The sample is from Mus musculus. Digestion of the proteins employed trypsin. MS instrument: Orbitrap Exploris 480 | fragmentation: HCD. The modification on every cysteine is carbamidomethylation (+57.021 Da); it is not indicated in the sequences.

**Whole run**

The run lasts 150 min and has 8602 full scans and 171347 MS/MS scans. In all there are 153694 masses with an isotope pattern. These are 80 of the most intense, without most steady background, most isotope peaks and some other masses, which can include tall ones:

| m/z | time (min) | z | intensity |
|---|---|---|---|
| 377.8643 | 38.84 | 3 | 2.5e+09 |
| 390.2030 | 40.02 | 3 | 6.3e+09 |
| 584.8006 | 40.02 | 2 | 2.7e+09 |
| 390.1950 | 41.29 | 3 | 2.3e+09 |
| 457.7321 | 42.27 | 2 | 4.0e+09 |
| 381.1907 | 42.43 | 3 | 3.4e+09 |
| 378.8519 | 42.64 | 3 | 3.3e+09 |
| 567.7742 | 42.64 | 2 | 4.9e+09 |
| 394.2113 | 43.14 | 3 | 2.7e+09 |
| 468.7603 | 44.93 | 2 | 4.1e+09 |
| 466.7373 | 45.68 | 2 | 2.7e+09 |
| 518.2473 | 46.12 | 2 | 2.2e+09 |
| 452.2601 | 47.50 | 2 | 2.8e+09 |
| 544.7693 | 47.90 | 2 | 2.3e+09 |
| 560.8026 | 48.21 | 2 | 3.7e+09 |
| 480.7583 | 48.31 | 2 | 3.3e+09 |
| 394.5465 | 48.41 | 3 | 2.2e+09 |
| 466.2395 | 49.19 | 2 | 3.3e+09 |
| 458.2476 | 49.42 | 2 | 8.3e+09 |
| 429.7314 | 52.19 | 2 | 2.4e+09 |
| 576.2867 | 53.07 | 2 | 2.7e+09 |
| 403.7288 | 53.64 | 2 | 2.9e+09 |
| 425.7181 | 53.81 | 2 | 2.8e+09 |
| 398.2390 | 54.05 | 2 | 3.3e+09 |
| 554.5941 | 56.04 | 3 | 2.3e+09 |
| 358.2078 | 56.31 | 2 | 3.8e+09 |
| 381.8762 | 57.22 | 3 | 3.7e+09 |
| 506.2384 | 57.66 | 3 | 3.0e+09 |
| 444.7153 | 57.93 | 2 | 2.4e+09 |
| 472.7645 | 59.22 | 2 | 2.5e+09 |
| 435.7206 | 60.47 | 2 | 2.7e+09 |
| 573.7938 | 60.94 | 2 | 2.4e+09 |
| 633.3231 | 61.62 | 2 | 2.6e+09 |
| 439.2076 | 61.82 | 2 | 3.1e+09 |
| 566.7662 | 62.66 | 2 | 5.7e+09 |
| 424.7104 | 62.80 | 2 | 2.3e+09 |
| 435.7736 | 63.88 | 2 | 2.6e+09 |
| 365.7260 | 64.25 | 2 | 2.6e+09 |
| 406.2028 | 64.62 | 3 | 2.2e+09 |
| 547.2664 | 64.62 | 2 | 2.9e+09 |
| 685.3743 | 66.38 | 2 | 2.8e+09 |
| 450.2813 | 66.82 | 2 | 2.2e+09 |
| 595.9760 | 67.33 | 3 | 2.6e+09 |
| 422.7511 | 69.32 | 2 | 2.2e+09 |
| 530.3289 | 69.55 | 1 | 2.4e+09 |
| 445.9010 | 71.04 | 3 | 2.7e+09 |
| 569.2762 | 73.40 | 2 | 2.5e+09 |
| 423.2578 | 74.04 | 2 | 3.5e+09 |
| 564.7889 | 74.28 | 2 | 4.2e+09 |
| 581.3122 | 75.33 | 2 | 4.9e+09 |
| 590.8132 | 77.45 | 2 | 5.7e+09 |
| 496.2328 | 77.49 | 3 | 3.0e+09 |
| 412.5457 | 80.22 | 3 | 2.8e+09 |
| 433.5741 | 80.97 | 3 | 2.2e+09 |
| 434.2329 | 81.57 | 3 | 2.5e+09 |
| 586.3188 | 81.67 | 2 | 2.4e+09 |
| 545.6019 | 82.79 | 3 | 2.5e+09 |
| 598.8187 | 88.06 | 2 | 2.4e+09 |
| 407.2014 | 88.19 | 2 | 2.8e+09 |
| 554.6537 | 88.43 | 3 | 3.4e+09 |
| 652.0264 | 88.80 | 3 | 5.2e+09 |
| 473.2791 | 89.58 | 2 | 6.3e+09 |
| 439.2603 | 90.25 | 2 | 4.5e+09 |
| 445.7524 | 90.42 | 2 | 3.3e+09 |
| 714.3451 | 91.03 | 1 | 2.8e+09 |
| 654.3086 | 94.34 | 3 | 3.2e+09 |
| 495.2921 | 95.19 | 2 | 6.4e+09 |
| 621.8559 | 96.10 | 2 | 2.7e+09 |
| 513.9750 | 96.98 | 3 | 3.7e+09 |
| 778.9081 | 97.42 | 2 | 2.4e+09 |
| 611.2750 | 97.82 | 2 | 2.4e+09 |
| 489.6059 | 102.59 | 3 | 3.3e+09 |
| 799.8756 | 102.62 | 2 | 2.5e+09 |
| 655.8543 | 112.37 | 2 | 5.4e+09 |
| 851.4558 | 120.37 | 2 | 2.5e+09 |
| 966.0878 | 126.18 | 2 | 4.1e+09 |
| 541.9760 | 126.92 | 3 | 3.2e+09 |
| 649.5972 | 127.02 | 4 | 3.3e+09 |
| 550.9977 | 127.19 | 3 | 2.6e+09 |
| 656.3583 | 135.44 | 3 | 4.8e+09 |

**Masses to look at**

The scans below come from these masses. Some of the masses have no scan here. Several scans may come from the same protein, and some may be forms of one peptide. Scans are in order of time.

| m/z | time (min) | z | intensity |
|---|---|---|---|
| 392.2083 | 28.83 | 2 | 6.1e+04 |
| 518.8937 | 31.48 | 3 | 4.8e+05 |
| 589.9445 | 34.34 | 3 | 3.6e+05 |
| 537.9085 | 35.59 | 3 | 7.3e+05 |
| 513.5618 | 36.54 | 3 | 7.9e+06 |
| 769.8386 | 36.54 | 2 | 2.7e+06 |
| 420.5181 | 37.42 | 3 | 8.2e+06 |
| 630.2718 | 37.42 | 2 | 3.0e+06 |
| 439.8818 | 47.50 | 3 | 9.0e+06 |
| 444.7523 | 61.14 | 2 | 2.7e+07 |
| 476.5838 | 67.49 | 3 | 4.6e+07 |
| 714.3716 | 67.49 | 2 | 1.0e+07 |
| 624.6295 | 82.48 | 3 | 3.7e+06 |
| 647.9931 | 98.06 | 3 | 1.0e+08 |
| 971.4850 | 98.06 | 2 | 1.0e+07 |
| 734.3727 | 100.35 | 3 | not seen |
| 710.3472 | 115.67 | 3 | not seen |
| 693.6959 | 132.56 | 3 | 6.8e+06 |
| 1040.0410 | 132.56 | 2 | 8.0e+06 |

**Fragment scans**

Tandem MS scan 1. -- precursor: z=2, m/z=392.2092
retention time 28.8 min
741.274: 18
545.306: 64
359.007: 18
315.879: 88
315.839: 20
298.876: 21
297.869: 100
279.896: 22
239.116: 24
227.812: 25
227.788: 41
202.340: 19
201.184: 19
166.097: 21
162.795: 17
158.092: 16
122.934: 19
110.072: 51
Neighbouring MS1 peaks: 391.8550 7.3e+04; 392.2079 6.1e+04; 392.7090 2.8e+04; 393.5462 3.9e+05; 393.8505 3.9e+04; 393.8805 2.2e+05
Sequence: HTPVSSR (60%) / none of these (40%)
Fragment ions:
545.306: y5
239.116: b2
158.092: y1-NH3
110.072: immonium H

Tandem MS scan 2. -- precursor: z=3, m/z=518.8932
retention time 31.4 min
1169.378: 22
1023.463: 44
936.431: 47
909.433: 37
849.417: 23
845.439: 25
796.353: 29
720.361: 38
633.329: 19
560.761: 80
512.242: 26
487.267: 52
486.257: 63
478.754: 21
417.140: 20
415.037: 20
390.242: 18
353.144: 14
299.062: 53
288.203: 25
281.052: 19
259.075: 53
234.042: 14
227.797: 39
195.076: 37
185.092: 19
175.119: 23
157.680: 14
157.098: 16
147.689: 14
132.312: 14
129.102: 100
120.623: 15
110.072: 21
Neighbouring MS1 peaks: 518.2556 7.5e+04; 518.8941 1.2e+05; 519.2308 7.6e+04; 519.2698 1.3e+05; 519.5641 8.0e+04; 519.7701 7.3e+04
Sequence: EM[+15.9949]ASPSSESNESKR (99%)
Fragment ions:
175.119: y1
390.242: y3
633.329: y5
720.361: y6
849.417: y7
936.431: y8
1023.463: y9
512.242: y9^2
560.761: y10^2
259.075: b2-H2O
417.140: b4-H2O

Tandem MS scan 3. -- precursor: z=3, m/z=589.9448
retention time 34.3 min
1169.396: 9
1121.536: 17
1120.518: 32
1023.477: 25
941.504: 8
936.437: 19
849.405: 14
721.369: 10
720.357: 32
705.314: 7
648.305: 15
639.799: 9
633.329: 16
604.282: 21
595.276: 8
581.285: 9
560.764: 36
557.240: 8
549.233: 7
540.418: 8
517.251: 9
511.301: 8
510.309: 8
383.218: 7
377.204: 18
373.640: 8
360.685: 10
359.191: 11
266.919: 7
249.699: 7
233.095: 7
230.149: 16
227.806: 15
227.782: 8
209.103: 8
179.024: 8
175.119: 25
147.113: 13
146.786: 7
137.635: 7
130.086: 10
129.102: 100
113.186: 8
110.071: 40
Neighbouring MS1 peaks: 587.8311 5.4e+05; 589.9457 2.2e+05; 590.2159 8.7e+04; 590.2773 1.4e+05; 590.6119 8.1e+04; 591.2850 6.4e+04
Against scan 2, the neutral mass is about 213.15 Da heavier. The peaks in common include scan 2's y1, y5, y6, y7, y8, y9 and y10^2.
Sequence: TKEMASPSSESNESKR (99%)
Fragment ions:
175.119: y1
633.329: y5
720.357: y6
360.685: y6^2
849.405: y7
936.437: y8
1023.477: y9
1120.518: y10
560.764: y10^2
604.282: y11^2
639.799: y12^2
705.314: y13^2
230.149: b2
359.191: b3
648.305: b6
595.276: y11-H2O^2

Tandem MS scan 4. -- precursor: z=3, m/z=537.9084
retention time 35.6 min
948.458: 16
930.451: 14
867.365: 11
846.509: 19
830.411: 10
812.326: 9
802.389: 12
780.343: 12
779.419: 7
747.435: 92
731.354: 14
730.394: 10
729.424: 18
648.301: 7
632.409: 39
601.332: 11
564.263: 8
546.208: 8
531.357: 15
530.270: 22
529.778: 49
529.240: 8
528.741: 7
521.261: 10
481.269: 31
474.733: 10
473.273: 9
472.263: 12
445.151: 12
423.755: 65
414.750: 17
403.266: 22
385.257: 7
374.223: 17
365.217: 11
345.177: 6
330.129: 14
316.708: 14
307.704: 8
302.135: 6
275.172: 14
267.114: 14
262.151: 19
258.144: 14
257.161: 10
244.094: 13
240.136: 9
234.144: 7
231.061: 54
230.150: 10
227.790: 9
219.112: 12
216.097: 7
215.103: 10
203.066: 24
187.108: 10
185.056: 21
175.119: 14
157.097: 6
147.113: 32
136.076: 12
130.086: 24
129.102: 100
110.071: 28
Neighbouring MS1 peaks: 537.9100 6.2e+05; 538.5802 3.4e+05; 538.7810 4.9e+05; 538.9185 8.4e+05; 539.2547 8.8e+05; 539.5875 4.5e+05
Compared with scan 3, this peptide measures about 156.11 Da lighter. The peaks in common include scan 3's b2 and b6. Moved by the same mass: scan 3's y8 to 780.343 (y7 here), y9 to 867.365 (y8 here).
Sequence: TKEMASPSSESNESK (90%)
Fragment ions:
147.113: y1
234.144: y2
564.263: y5
780.343: y7
867.365: y8
230.150: b2
648.301: b6
129.102: y1-H2O
130.086: y1-NH3
345.177: y3-H2O

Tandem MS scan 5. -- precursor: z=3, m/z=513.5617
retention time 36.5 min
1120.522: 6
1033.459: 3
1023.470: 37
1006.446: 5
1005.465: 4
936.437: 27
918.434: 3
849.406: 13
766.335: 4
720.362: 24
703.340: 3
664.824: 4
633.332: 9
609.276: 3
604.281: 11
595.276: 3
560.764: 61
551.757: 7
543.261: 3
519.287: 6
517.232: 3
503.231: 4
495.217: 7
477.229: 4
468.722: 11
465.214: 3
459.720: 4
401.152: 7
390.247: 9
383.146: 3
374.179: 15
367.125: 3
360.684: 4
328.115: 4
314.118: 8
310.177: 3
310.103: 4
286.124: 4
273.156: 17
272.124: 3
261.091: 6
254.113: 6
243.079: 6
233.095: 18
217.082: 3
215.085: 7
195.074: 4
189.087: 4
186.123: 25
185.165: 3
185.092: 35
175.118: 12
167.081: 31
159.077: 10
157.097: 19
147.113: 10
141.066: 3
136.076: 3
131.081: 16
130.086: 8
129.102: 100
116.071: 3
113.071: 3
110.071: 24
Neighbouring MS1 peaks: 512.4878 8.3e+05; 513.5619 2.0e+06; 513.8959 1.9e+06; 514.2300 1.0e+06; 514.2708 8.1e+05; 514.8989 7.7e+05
Compared with scan 2, this peptide measures about 15.99 Da lighter. Shared peaks include that scan's y1, y3, y5, y6, y7, y8, y9 and y10^2.
Sequence: EMASPSSESNESKR (99%)
Fragment ions:
175.118: y1
390.247: y3
519.287: y4
633.332: y5
720.362: y6
360.684: y6^2
849.406: y7
936.437: y8
468.722: y8^2
1023.470: y9
1120.522: y10
560.764: y10^2
604.281: y11^2
261.091: b2
703.340: y6-NH3
918.434: y8-H2O
459.720: y8-H2O^2
1005.465: y9-H2O
1006.446: y9-NH3
503.231: y9-H2O^2
551.757: y10-H2O^2
595.276: y11-H2O^2
243.079: b2-H2O
314.118: b3-H2O
401.152: b4-H2O
233.095: a2
131.081: int AS-CO
141.066: int AS-H2O
157.097: int SP-CO
159.077: int AS
167.081: int SP-H2O
185.092: int SP
189.087: int SE-CO
217.082: int SE
254.113: int SPS-H2O
272.124: int SPS

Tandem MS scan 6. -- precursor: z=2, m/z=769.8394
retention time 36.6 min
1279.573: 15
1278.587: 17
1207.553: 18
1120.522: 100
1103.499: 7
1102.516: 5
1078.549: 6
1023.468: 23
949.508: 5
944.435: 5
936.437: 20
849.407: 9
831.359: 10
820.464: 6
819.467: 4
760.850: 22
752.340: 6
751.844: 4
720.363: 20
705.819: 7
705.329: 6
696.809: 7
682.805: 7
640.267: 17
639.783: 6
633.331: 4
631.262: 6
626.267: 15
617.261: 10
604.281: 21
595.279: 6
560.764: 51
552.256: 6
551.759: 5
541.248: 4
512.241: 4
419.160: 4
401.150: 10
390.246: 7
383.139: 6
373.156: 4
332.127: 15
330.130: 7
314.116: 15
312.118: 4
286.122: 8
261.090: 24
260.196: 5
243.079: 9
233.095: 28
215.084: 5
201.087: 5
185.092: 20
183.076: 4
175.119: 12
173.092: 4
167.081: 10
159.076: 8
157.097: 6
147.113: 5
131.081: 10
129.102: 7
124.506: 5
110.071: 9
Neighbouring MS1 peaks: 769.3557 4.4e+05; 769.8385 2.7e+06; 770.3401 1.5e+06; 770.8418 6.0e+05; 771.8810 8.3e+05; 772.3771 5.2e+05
The same neutral mass as scan 5, in a different charge state and at about the same time. The peaks in common include scan 5's y5, y6, y7, y8, y9, y10, y10^2 and y11^2.
Sequence: EMASPSSESNESKR (99%)
Fragment ions:
175.119: y1
390.246: y3
633.331: y5
720.363: y6
849.407: y7
936.437: y8
1023.468: y9
512.241: y9^2
1120.522: y10
560.764: y10^2
1207.553: y11
604.281: y11^2
1278.587: y12
261.090: b2
332.127: b3
419.160: b4
1102.516: y10-H2O
1103.499: y10-NH3
551.759: y10-H2O^2
552.256: y10-NH3^2
595.279: y11-H2O^2
696.809: y13-NH3^2
243.079: b2-H2O
314.116: b3-H2O
401.150: b4-H2O
233.095: a2
131.081: int AS-CO
157.097: int SP-CO
159.076: int AS
167.081: int SP-H2O
185.092: int SP

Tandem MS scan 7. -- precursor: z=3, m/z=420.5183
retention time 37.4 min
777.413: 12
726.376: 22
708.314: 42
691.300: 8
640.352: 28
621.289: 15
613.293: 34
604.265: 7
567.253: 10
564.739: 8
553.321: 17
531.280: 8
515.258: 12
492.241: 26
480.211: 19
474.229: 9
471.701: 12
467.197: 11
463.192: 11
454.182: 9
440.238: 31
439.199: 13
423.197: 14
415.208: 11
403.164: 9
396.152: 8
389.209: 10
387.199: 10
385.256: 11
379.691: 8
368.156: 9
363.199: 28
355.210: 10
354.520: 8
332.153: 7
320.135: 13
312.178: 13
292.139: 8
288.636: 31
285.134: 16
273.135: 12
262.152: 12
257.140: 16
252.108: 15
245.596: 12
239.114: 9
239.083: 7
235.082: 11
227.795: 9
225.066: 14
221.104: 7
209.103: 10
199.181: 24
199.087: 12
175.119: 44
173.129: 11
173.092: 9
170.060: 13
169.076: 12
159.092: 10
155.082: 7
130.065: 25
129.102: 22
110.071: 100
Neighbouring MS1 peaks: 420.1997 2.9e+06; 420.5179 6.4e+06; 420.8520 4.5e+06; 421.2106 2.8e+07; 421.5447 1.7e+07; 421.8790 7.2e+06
Sequence: NWNHSEETSR (99%)
Fragment ions:
175.119: y1
262.152: y2
363.199: y3
492.241: y4
621.289: y5
708.314: y6
423.197: y7^2
480.211: y8^2
320.135: b5^2
474.229: y4-H2O
604.265: y5-NH3
691.300: y6-NH3
471.701: y8-NH3^2
564.739: y9-NH3^2
273.135: a2
110.071: immonium H
159.092: immonium W

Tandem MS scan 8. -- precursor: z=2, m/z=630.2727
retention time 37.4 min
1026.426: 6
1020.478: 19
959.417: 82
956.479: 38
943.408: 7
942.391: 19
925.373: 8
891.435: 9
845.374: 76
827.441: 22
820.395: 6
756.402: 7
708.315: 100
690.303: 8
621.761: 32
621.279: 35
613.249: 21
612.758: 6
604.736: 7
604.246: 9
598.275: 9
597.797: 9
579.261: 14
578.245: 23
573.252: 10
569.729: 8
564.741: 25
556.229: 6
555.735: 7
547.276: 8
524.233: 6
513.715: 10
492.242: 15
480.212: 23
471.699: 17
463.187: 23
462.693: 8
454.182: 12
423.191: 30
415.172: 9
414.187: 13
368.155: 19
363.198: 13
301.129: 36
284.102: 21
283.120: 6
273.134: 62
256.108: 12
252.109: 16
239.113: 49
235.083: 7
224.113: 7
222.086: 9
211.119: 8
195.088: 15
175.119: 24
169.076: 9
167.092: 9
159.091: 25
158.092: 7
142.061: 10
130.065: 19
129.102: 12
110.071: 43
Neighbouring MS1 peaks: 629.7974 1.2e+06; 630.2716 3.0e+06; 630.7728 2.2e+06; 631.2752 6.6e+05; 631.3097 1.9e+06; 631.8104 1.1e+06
Same neutral mass as scan 7, at another charge and at about the same time. Shared peaks include scan 7's y1, y3, y4, y5, y6, y7^2 and y8^2.
Sequence: NWNHSEETSR (99%)
Fragment ions:
175.119: y1
363.198: y3
492.242: y4
621.279: y5
708.315: y6
845.374: y7
423.191: y7^2
959.417: y8
480.212: y8^2
573.252: y9^2
301.129: b2
415.172: b3
158.092: y1-NH3
690.303: y6-H2O
414.187: y7-H2O^2
942.391: y8-NH3
471.699: y8-NH3^2
564.741: y9-NH3^2
283.120: b2-H2O
284.102: b2-NH3
273.134: a2
621.761: prec-NH3^2
224.113: int NH-CO
252.109: int NH
110.071: immonium H
159.091: immonium W
Probable co-eluting peptide: THEAQIQEM[+15.9949]R (2+), giving b2 239.113, b3 368.155, y6 820.395, y7 891.435, y8 1020.478

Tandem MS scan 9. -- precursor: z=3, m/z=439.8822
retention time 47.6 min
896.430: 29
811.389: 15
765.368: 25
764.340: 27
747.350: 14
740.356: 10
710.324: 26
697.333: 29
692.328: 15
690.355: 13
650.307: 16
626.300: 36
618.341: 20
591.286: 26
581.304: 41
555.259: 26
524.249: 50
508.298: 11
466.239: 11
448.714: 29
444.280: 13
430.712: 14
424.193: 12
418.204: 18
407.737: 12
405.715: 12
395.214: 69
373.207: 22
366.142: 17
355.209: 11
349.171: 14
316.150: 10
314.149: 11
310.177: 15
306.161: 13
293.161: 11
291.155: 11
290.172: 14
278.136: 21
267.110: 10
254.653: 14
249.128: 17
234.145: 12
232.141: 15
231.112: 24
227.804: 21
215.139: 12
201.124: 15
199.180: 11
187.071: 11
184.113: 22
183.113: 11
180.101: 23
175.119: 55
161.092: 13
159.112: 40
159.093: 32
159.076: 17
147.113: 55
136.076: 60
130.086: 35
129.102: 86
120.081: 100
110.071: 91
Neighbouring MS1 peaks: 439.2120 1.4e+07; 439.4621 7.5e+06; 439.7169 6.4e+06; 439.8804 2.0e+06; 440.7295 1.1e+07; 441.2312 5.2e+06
Sequence: KVNEHWYEGR (99%)
Fragment ions:
175.119: y1
232.141: y2
524.249: y4
710.324: y5
424.193: y6^2
591.286: b5-NH3
110.071: immonium H
136.076: immonium Y
159.093: immonium W
Probable co-eluting peptide: KHEAFESDLAAHQDR (4+), giving y3 418.204, b4 466.239, y5 626.300, y6 697.333

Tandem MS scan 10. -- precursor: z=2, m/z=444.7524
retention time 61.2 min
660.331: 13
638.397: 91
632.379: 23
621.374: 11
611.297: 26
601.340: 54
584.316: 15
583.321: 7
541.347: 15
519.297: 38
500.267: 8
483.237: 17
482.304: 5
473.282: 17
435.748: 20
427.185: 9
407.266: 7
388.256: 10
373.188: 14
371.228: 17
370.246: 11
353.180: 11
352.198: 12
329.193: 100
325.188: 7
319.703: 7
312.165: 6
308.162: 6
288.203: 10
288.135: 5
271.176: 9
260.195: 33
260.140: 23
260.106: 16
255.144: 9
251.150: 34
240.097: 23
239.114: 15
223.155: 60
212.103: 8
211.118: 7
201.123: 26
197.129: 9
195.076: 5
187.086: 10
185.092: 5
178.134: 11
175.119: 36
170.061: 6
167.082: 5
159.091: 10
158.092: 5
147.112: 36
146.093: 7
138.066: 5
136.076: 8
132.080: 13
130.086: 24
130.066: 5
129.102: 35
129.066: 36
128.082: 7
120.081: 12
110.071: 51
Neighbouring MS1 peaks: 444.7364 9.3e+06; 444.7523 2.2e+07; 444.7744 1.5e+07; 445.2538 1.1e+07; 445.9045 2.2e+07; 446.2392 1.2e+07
Sequence: QQIMQLK (99%)
Fragment ions:
147.112: y1
260.195: y2
388.256: y3
519.297: y4
632.379: y5
129.102: y1-H2O
130.086: y1-NH3
370.246: y3-H2O
371.228: y3-NH3
239.114: b2-H2O
240.097: b2-NH3
352.198: b3-H2O
353.180: b3-NH3
483.237: b4-H2O
611.297: b5-H2O
435.748: prec-H2O^2
373.188: int QIM

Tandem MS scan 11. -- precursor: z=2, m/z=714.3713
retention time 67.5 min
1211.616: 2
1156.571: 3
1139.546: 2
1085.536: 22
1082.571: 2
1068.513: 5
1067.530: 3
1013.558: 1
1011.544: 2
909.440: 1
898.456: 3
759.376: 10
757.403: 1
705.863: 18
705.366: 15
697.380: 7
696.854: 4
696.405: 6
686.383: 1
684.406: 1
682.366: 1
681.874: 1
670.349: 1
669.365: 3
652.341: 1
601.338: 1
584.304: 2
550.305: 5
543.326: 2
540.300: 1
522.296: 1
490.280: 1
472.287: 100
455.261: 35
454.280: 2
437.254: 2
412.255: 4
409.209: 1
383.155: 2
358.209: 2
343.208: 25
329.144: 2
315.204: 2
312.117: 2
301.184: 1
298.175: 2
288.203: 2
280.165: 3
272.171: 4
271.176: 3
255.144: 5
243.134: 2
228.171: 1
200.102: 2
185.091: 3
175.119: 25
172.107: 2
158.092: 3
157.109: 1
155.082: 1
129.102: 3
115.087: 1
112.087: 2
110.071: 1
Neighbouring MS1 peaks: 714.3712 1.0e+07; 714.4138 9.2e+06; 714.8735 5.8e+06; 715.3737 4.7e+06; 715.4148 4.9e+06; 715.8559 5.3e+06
Sequence: QAEALRPFGDAPR (99%)
Fragment ions:
175.119: y1
272.171: y2
343.208: y3
759.376: y7
550.305: y10^2
200.102: b2
329.144: b3
669.365: b6
1085.536: b10
1156.571: b11
157.109: y1-H2O
158.092: y1-NH3
255.144: y2-NH3
898.456: y8-NH3
1082.571: y10-NH3
1211.616: y11-NH3
312.117: b3-NH3
383.155: b4-NH3
652.341: b6-NH3
1067.530: b10-H2O
1068.513: b10-NH3
1139.546: b11-NH3
172.107: a2
705.366: prec-H2O^2
705.863: prec-NH3^2
112.087: immonium R-NH3

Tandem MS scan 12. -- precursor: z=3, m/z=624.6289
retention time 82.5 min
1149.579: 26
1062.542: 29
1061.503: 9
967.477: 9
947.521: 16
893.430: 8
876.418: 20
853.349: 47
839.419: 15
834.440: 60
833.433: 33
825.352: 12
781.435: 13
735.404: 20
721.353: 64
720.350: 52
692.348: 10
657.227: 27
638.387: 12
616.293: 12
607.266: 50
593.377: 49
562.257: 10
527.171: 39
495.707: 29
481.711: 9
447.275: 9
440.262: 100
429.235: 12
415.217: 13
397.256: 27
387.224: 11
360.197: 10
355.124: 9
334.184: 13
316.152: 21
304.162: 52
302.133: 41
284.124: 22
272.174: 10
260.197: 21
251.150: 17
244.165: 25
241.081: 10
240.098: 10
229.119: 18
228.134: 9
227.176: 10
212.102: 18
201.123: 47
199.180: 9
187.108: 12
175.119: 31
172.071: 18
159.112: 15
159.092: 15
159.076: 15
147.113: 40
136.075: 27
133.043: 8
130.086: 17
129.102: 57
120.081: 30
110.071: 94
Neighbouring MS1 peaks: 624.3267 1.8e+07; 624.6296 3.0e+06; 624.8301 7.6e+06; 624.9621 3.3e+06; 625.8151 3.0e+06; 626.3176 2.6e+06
Sequence: NGGSNTLNFQFHDPAPR (90%)
Fragment ions:
175.119: y1
272.174: y2
440.262: y4
692.348: y6
839.419: y7
967.477: y8
172.071: b2
110.071: immonium H
120.081: immonium F
Probable co-eluting peptide: VSDLLLSTDER (2+), giving b2 187.108, b3 302.133, y2 304.162, b4 415.217, y5 607.266, y6 720.350, y7 833.433

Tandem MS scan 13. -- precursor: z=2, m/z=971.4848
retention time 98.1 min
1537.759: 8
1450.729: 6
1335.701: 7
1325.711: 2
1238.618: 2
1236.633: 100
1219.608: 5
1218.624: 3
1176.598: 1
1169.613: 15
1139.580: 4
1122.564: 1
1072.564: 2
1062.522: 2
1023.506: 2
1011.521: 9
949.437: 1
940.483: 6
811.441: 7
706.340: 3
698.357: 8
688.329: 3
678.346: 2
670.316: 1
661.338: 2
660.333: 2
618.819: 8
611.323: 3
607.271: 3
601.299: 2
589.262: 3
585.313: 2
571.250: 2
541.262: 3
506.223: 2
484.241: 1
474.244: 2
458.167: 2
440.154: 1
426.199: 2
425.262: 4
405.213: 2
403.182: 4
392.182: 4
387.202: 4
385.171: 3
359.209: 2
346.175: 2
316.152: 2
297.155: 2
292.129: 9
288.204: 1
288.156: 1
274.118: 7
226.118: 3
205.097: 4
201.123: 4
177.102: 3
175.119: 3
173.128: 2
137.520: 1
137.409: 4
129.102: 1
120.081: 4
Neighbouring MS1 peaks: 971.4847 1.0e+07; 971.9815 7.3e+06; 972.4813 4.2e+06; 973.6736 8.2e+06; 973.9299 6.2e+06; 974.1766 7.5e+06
Sequence: GFSLSDVPQAEISGEHLR (99%)
Fragment ions:
175.119: y1
288.204: y2
425.262: y3
611.323: y5
698.357: y6
811.441: y7
940.483: y8
1011.521: y9
1139.580: y10
1236.633: y11
618.819: y11^2
1335.701: y12
1450.729: y13
1537.759: y14
205.097: b2
292.129: b3
405.213: b4
607.271: b6
706.340: b7
1218.624: y11-H2O
1219.608: y11-NH3
274.118: b3-H2O
387.202: b4-H2O
589.262: b6-H2O
688.329: b7-H2O
177.102: a2
678.346: a7
173.128: int SL-CO
201.123: int SL
226.118: int PQ
288.156: int SLS
297.155: int PQA
316.152: int LSD
403.182: int SLSD
426.199: int PQAE
120.081: immonium F
Probable co-eluting peptide: LYDILGVPPGASENELKK (2+), giving b3 392.182, y10 1072.564, y11 1169.613, y13 1325.711

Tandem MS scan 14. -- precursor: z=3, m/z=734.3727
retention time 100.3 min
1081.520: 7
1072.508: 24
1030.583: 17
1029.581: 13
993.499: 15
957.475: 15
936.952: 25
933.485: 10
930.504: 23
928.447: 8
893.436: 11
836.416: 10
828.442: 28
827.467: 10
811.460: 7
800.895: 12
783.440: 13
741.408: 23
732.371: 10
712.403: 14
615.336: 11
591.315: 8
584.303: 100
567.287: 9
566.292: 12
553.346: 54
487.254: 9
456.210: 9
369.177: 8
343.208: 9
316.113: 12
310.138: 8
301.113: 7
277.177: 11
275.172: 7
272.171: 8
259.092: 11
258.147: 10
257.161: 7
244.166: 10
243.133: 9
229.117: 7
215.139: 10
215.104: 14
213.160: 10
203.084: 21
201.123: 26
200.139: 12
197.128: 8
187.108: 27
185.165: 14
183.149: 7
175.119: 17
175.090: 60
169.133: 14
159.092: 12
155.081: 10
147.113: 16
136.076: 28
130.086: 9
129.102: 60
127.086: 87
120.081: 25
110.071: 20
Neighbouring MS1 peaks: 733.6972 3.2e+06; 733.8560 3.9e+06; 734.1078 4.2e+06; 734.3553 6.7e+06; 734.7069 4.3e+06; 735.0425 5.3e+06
Sequence: WVKYEGIGPVDESGMPIAPR (90%)
Fragment ions:
175.119: y1
272.171: y2
343.208: y3
553.346: y5
277.177: y5^2
741.408: y7
828.442: y8
957.475: y9
1072.508: y10
933.485: b8
369.177: int GPVD
136.076: immonium Y
159.092: immonium W
Probable co-eluting peptide: AMEEMNGKDLEGENIEIVFAKPPDQK (4+), giving y1 147.113, b2 203.084, y2 275.172, y4 487.254, y5 584.303, y6 712.403, y7 783.440, y8 930.504

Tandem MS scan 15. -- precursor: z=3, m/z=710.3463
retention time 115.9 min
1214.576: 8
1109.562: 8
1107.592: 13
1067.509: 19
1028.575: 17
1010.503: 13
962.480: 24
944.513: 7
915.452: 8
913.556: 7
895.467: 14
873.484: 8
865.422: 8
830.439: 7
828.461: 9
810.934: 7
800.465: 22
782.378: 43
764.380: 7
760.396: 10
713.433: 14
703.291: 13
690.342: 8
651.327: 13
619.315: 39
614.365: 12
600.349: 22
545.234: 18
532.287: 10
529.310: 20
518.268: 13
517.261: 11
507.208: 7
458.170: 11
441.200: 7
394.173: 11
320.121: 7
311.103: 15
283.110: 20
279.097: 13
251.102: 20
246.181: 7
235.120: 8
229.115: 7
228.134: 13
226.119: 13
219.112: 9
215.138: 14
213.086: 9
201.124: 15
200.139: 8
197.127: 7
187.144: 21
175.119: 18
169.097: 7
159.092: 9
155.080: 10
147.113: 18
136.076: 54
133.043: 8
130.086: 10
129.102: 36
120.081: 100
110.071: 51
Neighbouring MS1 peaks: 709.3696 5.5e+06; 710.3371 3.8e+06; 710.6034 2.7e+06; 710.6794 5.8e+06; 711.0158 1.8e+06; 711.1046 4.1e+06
Sequence: TLQEAFPGAFGDLYTQNTR (99%)
Fragment ions:
175.119: y1
518.268: y4
619.315: y5
782.378: y6
895.467: y7
1067.509: y9
1214.576: y10
215.138: b2
690.342: b6
915.452: b9
197.127: b2-H2O
187.144: a2
226.119: int PGA
320.121: int FGD
545.234: int PGAFGD
120.081: immonium F
136.076: immonium Y

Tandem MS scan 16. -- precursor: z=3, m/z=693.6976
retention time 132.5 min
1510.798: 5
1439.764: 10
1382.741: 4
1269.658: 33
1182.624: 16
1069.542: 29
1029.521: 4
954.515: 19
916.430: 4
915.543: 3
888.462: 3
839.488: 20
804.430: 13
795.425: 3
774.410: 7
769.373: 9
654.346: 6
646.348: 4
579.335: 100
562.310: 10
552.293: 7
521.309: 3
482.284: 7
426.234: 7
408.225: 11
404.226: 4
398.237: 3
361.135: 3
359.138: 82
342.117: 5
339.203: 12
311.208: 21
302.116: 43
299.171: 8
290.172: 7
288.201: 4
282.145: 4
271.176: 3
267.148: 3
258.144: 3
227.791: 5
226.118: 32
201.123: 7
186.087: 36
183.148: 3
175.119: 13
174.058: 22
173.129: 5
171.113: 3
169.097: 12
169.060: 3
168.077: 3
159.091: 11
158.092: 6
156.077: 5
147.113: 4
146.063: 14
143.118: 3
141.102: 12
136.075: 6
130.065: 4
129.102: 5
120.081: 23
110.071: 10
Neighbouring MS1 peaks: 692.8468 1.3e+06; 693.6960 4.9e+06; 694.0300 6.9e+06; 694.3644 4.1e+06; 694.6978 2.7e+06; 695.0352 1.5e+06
Sequence: [+42.0106]-MQGLPAGLSLDDFIPGHLR (90%)
Fragment ions:
175.119: y1
288.201: y2
482.284: y4
579.335: y5
290.172: y5^2
839.488: y7
954.515: y8
1069.542: y9
1182.624: y10
1269.658: y11
1382.741: y12
1439.764: y13
1510.798: y14
804.430: y15^2
174.058: b1
302.116: b2
359.138: b3
158.092: y1-NH3
271.176: y2-NH3
562.310: y5-NH3
795.425: y15-H2O^2
146.063: a1
141.102: int PA-CO
143.118: int GL-CO
169.097: int PA
171.113: int GL
173.129: int LS-CO
186.087: int QG
201.123: int LS
226.118: int PAG
258.144: int GLS
299.171: int QGL
339.203: int GLPA
426.234: int PAGLS
110.071: immonium H
120.081: immonium F

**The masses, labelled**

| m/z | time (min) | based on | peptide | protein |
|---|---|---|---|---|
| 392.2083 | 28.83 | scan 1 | HTPVSSR (uncertain) | Sec23ip, if the peptide is right |
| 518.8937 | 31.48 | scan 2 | EM[+15.9949]ASPSSESNESKR | Sec23ip |
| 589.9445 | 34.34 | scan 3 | TKEMASPSSESNESKR | Sec23ip |
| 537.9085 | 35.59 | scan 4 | TKEMASPSSESNESK | Sec23ip |
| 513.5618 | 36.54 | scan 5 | EMASPSSESNESKR | Sec23ip |
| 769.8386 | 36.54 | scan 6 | EMASPSSESNESKR | Sec23ip |
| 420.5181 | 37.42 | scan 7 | NWNHSEETSR | Sorbs3 |
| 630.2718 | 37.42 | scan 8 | NWNHSEETSR | Sorbs3 |
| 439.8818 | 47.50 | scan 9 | KVNEHWYEGR | Sorbs3 |
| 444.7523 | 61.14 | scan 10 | QQIMQLK | Gpc1 |
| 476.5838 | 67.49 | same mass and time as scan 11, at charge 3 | QAEALRPFGDAPR | Gpc1 |
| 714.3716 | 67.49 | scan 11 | QAEALRPFGDAPR | Gpc1 |
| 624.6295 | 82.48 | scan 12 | NGGSNTLNFQFHDPAPR | Sorbs3 |
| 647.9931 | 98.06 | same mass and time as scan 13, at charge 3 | GFSLSDVPQAEISGEHLR | Gpc1 |
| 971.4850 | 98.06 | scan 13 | GFSLSDVPQAEISGEHLR | Gpc1 |
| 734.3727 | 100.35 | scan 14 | WVKYEGIGPVDESGMPIAPR | Sorbs3 |
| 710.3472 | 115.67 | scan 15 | TLQEAFPGAFGDLYTQNTR | Gpc1 |
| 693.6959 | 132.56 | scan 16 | [+42.0106]-MQGLPAGLSLDDFIPGHLR | Sorbs3 |
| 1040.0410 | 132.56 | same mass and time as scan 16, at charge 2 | [+42.0106]-MQGLPAGLSLDDFIPGHLR | Sorbs3 |

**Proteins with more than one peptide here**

- Scans 2, 3, 4, 5 and 6: 3 peptides of SEC23-interacting protein (Sec23ip, Q6NZC7). These scans cover residues 730-745 of its 998 residues. Scan 1 may belong here too.
- Scans 7, 8, 9, 12, 14 and 16: 5 peptides of Vinexin (Sorbs3, Q9R1Z8). These scans cover residues 54-72, 89-105, 167-186, 255-264 and 550-559 of its 733 residues.
- Scans 10, 11, 13 and 15: 4 peptides of Glypican-1 (Gpc1, Q9QZF2). These scans cover residues 43-60, 121-139, 194-206 and 454-460 of its 557 residues.